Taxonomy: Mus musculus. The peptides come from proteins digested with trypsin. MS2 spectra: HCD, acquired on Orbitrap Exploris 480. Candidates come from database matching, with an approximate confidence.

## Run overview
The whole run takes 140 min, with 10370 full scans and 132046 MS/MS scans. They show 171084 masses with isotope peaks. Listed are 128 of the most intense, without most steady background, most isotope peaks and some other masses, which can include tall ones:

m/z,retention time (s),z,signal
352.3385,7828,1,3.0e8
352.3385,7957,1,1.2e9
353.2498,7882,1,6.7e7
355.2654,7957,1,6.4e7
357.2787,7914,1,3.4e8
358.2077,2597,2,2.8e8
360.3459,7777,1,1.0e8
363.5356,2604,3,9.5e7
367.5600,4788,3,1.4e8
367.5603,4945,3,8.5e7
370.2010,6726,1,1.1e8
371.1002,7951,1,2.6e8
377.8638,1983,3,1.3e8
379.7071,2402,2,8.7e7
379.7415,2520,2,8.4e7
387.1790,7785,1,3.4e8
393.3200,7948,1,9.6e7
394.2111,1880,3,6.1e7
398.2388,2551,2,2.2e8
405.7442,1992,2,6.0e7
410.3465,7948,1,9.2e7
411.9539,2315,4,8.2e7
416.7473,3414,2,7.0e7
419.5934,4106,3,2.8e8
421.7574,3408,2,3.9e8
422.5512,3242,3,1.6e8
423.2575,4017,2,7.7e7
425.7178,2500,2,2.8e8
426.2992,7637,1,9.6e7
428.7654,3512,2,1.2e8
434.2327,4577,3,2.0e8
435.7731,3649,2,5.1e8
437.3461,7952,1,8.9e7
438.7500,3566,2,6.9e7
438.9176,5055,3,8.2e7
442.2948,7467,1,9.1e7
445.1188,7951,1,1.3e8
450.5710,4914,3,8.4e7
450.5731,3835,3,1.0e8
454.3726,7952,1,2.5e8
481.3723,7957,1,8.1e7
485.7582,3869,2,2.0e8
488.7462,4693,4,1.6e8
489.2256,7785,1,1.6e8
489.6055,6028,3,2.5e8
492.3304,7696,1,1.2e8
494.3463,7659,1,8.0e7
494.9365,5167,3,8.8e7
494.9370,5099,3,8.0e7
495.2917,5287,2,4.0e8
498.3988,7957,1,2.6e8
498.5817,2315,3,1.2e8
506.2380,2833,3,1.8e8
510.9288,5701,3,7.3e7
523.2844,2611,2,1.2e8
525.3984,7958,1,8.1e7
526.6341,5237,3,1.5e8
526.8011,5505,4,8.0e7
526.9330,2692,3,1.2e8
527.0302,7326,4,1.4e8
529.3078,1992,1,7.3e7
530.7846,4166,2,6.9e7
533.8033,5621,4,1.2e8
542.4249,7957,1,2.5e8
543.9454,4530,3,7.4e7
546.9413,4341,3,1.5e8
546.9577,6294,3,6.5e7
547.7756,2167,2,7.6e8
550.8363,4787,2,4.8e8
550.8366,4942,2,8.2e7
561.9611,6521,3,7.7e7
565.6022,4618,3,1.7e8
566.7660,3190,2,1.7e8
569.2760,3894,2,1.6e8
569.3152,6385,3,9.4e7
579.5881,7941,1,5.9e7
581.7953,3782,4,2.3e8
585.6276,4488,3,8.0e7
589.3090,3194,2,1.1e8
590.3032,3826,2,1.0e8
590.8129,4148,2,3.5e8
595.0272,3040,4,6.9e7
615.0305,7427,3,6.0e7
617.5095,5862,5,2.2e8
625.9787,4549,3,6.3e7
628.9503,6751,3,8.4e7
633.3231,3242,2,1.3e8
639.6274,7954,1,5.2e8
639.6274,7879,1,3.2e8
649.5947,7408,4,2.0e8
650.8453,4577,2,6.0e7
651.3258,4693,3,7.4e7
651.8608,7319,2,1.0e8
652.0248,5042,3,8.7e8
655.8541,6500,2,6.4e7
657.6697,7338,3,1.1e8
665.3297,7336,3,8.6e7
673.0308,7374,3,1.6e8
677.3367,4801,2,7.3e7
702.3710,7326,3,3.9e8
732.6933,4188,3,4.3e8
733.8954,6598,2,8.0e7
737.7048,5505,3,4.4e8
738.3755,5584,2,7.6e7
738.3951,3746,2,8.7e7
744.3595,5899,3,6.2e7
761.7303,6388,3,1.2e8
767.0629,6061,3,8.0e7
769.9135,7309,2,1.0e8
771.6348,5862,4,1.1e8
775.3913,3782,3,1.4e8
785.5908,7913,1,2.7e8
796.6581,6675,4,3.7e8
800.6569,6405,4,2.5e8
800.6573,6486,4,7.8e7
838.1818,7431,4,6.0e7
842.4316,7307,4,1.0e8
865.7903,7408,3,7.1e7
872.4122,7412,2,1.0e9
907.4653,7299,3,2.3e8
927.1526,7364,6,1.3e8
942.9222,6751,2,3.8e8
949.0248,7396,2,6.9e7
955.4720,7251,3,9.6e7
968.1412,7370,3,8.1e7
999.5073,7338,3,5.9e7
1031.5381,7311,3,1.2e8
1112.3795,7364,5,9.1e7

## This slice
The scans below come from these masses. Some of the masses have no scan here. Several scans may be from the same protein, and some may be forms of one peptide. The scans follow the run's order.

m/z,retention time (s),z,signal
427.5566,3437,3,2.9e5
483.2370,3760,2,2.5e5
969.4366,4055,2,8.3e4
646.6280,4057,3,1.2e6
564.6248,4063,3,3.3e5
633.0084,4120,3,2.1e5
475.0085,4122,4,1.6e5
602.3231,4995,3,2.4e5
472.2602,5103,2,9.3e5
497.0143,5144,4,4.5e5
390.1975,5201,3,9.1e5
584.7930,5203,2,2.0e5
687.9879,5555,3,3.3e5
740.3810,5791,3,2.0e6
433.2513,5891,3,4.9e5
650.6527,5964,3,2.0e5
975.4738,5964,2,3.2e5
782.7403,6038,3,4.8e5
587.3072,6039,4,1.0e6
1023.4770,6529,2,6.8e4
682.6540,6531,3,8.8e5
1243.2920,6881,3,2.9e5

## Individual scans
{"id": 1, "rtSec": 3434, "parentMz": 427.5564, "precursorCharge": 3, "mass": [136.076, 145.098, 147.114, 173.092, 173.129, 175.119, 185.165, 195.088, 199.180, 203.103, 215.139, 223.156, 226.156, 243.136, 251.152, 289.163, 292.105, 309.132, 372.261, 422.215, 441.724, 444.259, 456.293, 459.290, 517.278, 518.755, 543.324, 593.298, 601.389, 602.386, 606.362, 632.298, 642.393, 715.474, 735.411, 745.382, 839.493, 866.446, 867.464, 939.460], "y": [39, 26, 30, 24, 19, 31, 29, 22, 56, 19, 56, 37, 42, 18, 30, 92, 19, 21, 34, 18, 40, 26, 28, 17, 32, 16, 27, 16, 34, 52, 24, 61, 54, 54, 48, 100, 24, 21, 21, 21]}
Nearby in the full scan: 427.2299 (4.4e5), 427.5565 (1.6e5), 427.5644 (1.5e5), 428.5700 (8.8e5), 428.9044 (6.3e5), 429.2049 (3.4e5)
Call: LEATMEFSPKK (0.99)
Fragment ions:
y1+ +K: 147.114
y3+ +PK: 372.261
y4+ +S: 459.290
y5+ +F: 606.362
y6+ +E: 735.411
y7+ +M: 866.446
b2+ +LE: 243.136
a2+: 215.139

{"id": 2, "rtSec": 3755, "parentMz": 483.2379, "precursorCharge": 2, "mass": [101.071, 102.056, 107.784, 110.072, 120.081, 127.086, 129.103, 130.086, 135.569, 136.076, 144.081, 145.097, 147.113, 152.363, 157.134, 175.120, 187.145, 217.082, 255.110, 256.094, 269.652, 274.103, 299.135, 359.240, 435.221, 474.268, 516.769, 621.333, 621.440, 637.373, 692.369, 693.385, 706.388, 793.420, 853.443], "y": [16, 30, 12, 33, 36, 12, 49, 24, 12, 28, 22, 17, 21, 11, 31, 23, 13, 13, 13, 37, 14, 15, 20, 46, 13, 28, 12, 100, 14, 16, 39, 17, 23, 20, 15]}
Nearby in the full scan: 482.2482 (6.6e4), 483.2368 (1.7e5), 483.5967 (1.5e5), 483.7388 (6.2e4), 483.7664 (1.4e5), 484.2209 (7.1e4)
Call: GDTAFDLAR (0.99)
Fragment ions:
y1+ +R: 175.120
y3+ +LA: 359.240
y4+ +D: 474.268
y5+ +F: 621.333
y6+ +A: 692.369
y7+ +T: 793.420
b3+ +GDT: 274.103
b3-H2O+: 256.094
int DT: 217.082
imm F: 120.081

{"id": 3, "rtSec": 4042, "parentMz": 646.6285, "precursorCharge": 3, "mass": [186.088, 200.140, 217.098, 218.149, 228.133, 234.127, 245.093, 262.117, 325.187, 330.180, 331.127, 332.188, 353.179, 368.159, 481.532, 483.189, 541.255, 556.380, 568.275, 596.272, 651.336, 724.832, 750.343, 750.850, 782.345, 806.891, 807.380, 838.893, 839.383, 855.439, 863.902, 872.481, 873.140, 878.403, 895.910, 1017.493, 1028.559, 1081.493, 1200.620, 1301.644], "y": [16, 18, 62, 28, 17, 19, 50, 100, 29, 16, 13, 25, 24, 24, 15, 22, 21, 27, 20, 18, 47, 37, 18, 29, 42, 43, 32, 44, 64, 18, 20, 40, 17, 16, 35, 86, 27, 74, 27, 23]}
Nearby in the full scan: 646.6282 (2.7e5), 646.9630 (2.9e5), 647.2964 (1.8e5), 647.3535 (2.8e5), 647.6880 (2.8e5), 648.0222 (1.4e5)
Call: FNLDTEHPM[Oxidation]TFQENAK (0.90)
Fragment ions:
y2+ +AK: 218.149
y3+ +N: 332.188
y9+: 1081.493
y9++: 541.255
y12++ +TEH: 724.832
y13++ +D: 782.345
y14++ +L: 838.893
y15++ +N: 895.910
b2+ +FN: 262.117
y2-H2O+: 200.140
y13-CH4SO++: 750.343
y14-CH4SO++: 806.891
b2-NH3+: 245.093
b7-H2O+: 839.383
a2+: 234.127
int NA: 186.088
int TEH: 368.159
int DTEH: 483.189
y13-CH4SO++ M+1: 750.850

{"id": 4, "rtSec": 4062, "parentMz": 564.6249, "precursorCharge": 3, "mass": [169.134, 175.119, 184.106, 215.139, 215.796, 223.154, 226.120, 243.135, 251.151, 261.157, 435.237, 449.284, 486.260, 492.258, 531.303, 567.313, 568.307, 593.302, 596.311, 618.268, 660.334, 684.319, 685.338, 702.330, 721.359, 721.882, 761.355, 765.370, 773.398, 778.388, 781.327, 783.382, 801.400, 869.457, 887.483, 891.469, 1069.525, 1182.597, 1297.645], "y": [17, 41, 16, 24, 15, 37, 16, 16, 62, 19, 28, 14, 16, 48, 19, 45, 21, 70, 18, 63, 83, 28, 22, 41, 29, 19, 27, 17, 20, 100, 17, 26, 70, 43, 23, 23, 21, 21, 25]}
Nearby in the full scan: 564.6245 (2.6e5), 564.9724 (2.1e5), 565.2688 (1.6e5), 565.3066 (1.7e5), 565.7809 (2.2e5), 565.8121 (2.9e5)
Call: KELDESVLGQTGPYR (0.99)
Fragment ions:
y1+ +R: 175.119
y3+ +PY: 435.237
y4+ +G: 492.258
y5+ +T: 593.302
y6+ +Q: 721.359
y7+ +G: 778.388
y8+ +L: 891.469
b4+: 486.260
b6+ +ES: 702.330
b7+ +V: 801.400
y7-NH3+: 761.355
b6-H2O+: 684.319
b7-H2O+: 783.382
b11-H2O+: 1182.597
int EL-CO: 215.139
int EL: 243.135

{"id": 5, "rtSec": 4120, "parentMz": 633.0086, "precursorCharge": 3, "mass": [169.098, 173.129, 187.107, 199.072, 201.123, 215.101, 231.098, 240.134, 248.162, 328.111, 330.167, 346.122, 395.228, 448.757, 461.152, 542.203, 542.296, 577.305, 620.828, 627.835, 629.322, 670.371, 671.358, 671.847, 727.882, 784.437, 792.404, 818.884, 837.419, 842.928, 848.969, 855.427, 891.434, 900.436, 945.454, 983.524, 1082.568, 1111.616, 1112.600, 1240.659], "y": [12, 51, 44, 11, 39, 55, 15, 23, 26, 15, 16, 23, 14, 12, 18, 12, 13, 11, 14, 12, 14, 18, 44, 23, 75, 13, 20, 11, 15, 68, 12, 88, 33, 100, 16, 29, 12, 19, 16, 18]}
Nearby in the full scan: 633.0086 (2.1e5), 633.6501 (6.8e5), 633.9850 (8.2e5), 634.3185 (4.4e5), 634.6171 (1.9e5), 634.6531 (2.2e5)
Call: SLELISTAADHSNAAIRK (0.90)
Fragment ions:
y8++: 448.757
y10+ +AD: 1082.568
y11++ +A: 577.305
y12++ +T: 627.835
y13++ +S: 671.358
y14++ +I: 727.882
y15++ +L: 784.437
y16++ +E: 848.969
b2+ +SL: 201.123
b3+ +E: 330.167
a2+: 173.129

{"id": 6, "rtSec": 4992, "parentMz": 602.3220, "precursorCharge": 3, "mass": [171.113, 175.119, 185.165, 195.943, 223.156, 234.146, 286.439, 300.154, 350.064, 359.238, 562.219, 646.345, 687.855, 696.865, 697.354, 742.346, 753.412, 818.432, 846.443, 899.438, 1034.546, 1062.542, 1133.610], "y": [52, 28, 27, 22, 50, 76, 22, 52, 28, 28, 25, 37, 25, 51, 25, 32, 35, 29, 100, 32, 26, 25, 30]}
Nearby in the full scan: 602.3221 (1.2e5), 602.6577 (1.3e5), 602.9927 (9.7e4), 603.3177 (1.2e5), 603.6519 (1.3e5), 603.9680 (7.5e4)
Call: LGELTGTVKESLDEVSK (0.99)
Fragment ions:
y2+ +SK: 234.146
y9+: 1034.546
y10+ +V: 1133.610
y12++ +GT: 646.345
y13++ +T: 696.865
y14++ +L: 753.412
y16++ +GE: 846.443
b2+ +LG: 171.113
b3+ +E: 300.154
y13-H2O++: 687.855

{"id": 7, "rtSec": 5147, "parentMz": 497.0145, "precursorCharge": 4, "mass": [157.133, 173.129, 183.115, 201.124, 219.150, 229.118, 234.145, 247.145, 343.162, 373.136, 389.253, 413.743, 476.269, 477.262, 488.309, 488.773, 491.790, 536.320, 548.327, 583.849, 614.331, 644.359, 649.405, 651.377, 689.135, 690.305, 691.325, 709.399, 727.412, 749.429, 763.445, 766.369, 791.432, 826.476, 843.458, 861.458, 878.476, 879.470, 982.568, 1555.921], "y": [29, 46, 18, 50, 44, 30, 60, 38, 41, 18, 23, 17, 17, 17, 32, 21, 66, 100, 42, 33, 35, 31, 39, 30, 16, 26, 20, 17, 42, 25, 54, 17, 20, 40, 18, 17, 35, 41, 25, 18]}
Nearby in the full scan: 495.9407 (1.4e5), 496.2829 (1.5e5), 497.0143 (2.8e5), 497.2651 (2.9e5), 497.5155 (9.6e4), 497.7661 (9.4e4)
Call: VFEANEEALGVVLHKDSK (0.99)
Fragment ions:
y2+ +SK: 234.145
y4+ +KD: 477.262
y5+ +H: 614.331
y6+ +L: 727.412
y7+ +V: 826.476
y7++: 413.743
y9+ +GV: 982.568
y9++: 491.790
y10++ +L: 548.327
y11++ +A: 583.849
b2+ +VF: 247.145
b6+: 690.305
y6-H2O+: 709.399
a2+: 219.150
int NEE: 373.136

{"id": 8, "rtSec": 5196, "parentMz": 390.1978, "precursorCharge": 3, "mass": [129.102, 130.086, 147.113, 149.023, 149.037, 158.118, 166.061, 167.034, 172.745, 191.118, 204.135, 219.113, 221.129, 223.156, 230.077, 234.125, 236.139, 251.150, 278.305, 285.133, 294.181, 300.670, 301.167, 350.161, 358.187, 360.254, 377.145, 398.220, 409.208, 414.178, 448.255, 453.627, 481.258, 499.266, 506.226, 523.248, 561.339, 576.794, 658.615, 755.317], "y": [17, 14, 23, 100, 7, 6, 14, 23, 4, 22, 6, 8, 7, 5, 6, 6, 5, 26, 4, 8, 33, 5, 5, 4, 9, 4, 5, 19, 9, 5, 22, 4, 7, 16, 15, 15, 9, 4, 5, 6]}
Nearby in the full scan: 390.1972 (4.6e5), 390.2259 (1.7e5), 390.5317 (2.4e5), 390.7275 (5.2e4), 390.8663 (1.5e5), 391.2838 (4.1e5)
Call: IHFTFNDFK (0.99)
Fragment ions:
y1+ +K: 147.113
y2+ +F: 294.181
y3+ +D: 409.208
y4+ +N: 523.248
b2+ +IH: 251.150
b3+ +F: 398.220
b4+ +T: 499.266
y1-H2O+: 129.102
y1-NH3+: 130.086
y4-NH3+: 506.226
b4-H2O+: 481.258
a2+: 223.156
int FND: 377.145

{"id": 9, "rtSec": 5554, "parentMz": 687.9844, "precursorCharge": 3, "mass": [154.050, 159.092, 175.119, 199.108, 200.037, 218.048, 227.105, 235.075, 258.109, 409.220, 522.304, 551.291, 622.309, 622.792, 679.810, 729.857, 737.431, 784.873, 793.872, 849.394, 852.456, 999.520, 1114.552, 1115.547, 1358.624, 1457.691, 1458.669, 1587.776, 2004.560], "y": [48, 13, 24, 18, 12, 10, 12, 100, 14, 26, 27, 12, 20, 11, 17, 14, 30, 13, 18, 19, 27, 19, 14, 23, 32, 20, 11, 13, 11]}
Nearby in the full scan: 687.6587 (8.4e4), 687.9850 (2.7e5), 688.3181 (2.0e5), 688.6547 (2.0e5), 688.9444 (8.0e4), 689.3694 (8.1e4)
Call: SM[Oxidation]IQEVDEDFDSKLSFR (0.99)
Fragment ions:
y1+ +R: 175.119
y3+ +SF: 409.220
y4+ +L: 522.304
y6+ +SK: 737.431
y7+ +D: 852.456
y8+ +F: 999.520
y9+ +D: 1114.552
y11+ +DE: 1358.624
y11++: 679.810
y12+ +V: 1457.691
y13++ +E: 793.872
b2+ +SM[Oxidation]: 235.075
y13-H2O++: 784.873
y14-NH3++: 849.394
int QE: 258.109

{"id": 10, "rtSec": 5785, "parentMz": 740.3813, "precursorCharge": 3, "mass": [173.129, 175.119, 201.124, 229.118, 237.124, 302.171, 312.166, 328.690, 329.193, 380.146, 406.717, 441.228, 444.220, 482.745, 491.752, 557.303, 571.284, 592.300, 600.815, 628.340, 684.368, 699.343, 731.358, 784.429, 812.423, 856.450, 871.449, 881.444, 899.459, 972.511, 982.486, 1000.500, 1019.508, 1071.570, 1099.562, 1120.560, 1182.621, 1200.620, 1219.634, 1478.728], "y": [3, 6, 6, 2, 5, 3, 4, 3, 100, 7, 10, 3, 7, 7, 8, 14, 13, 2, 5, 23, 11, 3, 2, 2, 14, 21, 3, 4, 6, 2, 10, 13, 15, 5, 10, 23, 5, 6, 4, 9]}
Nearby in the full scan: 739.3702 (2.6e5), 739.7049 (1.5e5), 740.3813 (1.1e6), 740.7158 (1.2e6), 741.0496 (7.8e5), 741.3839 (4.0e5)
Call: LREGDIQSTVTYDLALDPGR (0.99)
Fragment ions:
y1+ +R: 175.119
y3+ +PG: 329.193
y4+ +D: 444.220
y5+ +L: 557.303
y6+ +A: 628.340
y8+ +DL: 856.450
y9+ +Y: 1019.508
y10+ +T: 1120.560
y11+ +V: 1219.634
b5+: 571.284
b6+ +I: 684.368
b7+ +Q: 812.423
b7++: 406.717
b8+ +S: 899.459
b9+ +T: 1000.500
b10+ +V: 1099.562
b11+ +T: 1200.620
b11++: 600.815
b13+ +YD: 1478.728
y3-NH3+: 312.166
b8-H2O+: 881.444
b8-H2O++: 441.228
b9-H2O+: 982.486
b9-H2O++: 491.752
b11-H2O+: 1182.621
b11-NH3++: 592.300
a7+: 784.429
a9+: 972.511
int TV-CO: 173.129
int TV: 201.124
int DI: 229.118
int TVT: 302.171
int TYD: 380.146

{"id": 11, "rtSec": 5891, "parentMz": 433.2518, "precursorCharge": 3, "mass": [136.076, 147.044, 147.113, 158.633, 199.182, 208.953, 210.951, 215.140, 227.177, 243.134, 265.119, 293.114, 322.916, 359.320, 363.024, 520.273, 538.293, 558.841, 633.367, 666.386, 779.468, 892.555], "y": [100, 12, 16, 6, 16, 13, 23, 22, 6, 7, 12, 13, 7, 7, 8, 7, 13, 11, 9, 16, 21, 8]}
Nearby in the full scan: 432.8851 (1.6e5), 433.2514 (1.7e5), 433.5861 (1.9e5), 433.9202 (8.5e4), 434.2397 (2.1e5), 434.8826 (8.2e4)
Call: YELLLKDYLK (0.99)
Fragment ions:
y1+ +K: 147.113
y4+ +DYL: 538.293
y5+ +K: 666.386
y6+ +L: 779.468
y7+ +L: 892.555
b2+ +YE: 293.114
y9-H2O++: 558.841
a2+: 265.119
int LL-CO: 199.182
int EL-CO: 215.140
int LL: 227.177
int EL: 243.134
imm Y: 136.076

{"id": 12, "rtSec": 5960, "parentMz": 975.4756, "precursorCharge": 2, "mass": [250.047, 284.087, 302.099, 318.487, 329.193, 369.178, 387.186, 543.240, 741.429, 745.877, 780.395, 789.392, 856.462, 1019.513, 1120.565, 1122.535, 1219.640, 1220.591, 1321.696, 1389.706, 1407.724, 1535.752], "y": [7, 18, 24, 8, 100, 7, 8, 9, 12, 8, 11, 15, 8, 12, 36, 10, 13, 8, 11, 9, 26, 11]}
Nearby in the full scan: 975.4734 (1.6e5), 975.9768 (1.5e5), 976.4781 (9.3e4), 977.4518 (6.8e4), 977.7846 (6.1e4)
Relative to scan 10, this peptide measures about 269.19 Da lighter. Shared peaks include scan 10's y3+, y8+, y9+, y10+ and y11+. Moved by the same mass: that scan's b5+ to 302.099 (b3+ here), b7+ to 543.240 (b5+ here).
Call: EGDIQSTVTYDLALDPGR (0.99)
Fragment ions:
y3+ +PGR: 329.193
y7+: 741.429
y8+ +D: 856.462
y9+ +Y: 1019.513
y10+ +T: 1120.565
y11+ +V: 1219.640
y13+ +ST: 1407.724
y14+ +Q: 1535.752
b3+ +EGD: 302.099
b5+ +IQ: 543.240
y13-H2O+: 1389.706
b3-H2O+: 284.087

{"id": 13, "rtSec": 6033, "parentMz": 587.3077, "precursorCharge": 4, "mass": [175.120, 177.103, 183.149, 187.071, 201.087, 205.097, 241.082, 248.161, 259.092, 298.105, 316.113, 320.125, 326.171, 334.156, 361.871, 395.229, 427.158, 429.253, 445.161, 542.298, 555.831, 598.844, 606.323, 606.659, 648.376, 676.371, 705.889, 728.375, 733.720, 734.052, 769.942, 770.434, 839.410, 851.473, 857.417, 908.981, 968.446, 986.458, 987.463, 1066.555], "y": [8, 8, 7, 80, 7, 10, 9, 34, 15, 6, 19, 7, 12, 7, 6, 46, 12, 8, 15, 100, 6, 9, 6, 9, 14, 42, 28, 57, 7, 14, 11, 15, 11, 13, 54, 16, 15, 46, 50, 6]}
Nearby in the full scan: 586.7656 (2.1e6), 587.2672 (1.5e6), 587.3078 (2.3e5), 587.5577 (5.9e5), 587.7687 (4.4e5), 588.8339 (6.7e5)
Call: FGDPLDYKDVIPEADRAGVIR (0.99)
Fragment ions:
y1+ +R: 175.120
y8++: 429.253
y10++ +PE: 542.298
y10+++: 361.871
y11++ +I: 598.844
y12++ +V: 648.376
y13++ +D: 705.889
y14++ +K: 769.942
y15++ +Y: 851.473
y16++ +D: 908.981
y16+++: 606.323
y18+++ +PL: 676.371
y20+++ +GD: 733.720
b2+ +FG: 205.097
b3+ +D: 320.125
y10-NH3+: 1066.555
a2+: 177.103
int DPL: 326.171
y16+++ M+1: 606.659
y20+++ M+1: 734.052
Further peaks fit a co-eluting peptide: DAEEWFFTK (2+), giving b2+ 187.071, y2+ 248.161, b3+ 316.113, y3+ 395.229, b4+ 445.161, y5+ 728.375, y6+ 857.417, y7+ 986.458

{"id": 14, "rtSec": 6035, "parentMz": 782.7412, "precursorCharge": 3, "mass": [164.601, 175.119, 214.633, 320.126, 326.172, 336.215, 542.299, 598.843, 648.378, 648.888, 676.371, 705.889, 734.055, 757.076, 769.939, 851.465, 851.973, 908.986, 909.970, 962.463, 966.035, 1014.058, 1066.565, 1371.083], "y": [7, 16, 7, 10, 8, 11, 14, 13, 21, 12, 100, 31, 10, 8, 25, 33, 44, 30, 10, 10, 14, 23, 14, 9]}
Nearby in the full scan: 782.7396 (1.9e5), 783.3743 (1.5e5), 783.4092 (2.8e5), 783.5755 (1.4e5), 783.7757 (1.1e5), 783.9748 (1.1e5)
The same neutral mass as scan 13, at another charge and at about the same time. The peaks in common include that scan's y10++, y11++, y12++, y13++, y14++, y15++, y16++ and y18+++.
Call: FGDPLDYKDVIPEADRAGVIR (0.99)
Fragment ions:
y1+ +R: 175.119
y6++: 336.215
y10++: 542.299
y11++ +I: 598.843
y12++ +V: 648.378
y13++ +D: 705.889
y14++ +K: 769.939
y15++ +Y: 851.465
y16++ +D: 908.986
y18++ +PL: 1014.058
y18+++: 676.371
b3+ +FGD: 320.126
y10-NH3+: 1066.565
int DPL: 326.172
y15++ M+1: 851.973

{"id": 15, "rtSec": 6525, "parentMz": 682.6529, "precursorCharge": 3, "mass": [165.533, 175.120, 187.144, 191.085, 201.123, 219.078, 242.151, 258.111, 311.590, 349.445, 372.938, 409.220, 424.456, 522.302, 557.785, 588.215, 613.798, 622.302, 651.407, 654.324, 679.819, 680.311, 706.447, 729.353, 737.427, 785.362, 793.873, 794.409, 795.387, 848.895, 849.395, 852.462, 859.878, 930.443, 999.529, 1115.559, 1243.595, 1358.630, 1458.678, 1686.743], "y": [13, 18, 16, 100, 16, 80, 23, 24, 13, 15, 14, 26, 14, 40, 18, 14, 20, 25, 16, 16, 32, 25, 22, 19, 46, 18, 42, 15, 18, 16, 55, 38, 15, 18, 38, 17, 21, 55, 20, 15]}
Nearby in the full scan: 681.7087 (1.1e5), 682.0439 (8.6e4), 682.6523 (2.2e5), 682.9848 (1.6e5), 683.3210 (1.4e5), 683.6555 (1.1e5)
Relative to scan 9, the neutral mass is about 15.99 Da lighter. Recurring here: scan 9's y3+, y4+, y6+, y7+, y8+, y11+, y11++ and y13++. Shifted by that mass: that scan's b2+ to 219.078.
Call: SMIQEVDEDFDSKLSFR (0.99)
Fragment ions:
y1+ +R: 175.120
y3+ +SF: 409.220
y4+ +L: 522.302
y6+ +SK: 737.427
y7+ +D: 852.462
y8+ +F: 999.529
y9++ +D: 557.785
y10+ +E: 1243.595
y10++: 622.302
y11+ +D: 1358.630
y11++: 679.819
y12++ +V: 729.353
y13++ +E: 793.873
b2+ +SM: 219.078
y10-NH3++: 613.798
y14-H2O++: 848.895
y14-NH3++: 849.395
b7-H2O+: 785.362
a2+: 191.085
int LS: 201.123
int IQ: 242.151
int QE: 258.111

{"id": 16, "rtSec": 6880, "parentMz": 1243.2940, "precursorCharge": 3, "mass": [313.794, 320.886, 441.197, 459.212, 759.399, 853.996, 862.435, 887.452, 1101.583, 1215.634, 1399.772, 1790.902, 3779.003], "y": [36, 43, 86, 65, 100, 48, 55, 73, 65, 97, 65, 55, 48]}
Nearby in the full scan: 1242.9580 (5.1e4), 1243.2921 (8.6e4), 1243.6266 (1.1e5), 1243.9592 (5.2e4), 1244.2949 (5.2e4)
Call: ELDTIASKPAGEHVFQVDNFEALNTIQNQLQEK isolated at M+1 (0.85)
Fragment ions:
y6+: 759.399
y7+ +Q: 887.452
y9+ +TI: 1101.583
y10+ +N: 1215.634
y12+ +AL: 1399.772
b4+: 459.212
b16++: 862.435
b32++: 1790.902
b4-H2O+: 441.197

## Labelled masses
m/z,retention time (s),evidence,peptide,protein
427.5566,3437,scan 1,LEATMEFSPKK,Itgam
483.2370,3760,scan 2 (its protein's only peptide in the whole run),GDTAFDLAR,Cdkn2c (rests on one peptide)
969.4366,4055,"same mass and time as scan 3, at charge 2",FNLDTEHPM[Oxidation]TFQENAK,Itgam
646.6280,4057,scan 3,FNLDTEHPM[Oxidation]TFQENAK,Itgam
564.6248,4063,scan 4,KELDESVLGQTGPYR,Timm44
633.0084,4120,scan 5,SLELISTAADHSNAAIRK,Fgd3
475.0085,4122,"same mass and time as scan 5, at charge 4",SLELISTAADHSNAAIRK,Fgd3
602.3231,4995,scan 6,LGELTGTVKESLDEVSK,Timm44
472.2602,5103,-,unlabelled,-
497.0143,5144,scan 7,VFEANEEALGVVLHKDSK,Timm44
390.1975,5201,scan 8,IHFTFNDFK,Itgam
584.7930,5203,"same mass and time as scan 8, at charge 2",IHFTFNDFK,Itgam
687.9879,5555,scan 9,SM[Oxidation]IQEVDEDFDSKLSFR,Efhd2
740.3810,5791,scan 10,LREGDIQSTVTYDLALDPGR,a variant or close relative of Itgam
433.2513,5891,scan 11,YELLLKDYLK,Fgd3
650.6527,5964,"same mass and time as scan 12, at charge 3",EGDIQSTVTYDLALDPGR,a variant or close relative of Itgam
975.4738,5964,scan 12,EGDIQSTVTYDLALDPGR,a variant or close relative of Itgam
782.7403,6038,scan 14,FGDPLDYKDVIPEADRAGVIR,Itgam
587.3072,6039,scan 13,FGDPLDYKDVIPEADRAGVIR,Itgam
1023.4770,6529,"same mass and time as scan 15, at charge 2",SMIQEVDEDFDSKLSFR,Efhd2
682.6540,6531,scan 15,SMIQEVDEDFDSKLSFR,Efhd2
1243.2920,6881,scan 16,ELDTIASKPAGEHVFQVDNFEALNTIQNQLQEK isolated at M+1,Itgam

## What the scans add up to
- Scans 1, 3, 8, 10, 12, 13, 14 and 16: 7 peptides of Integrin alpha-M (Itgam, P05555) or of its close relatives.
- Scans 4, 6 and 7: 3 peptides of Mitochondrial import inner membrane translocase subunit TIM44 (Timm44, O35857). These scans cover residues 122-138, 188-202 and 223-240 of its 452 residues.
- Scans 5 and 11: 2 peptides of FYVE, RhoGEF and PH domain-containing protein 3 (Fgd3, O88842). These scans cover residues 299-308 and 323-340 of its 733 residues.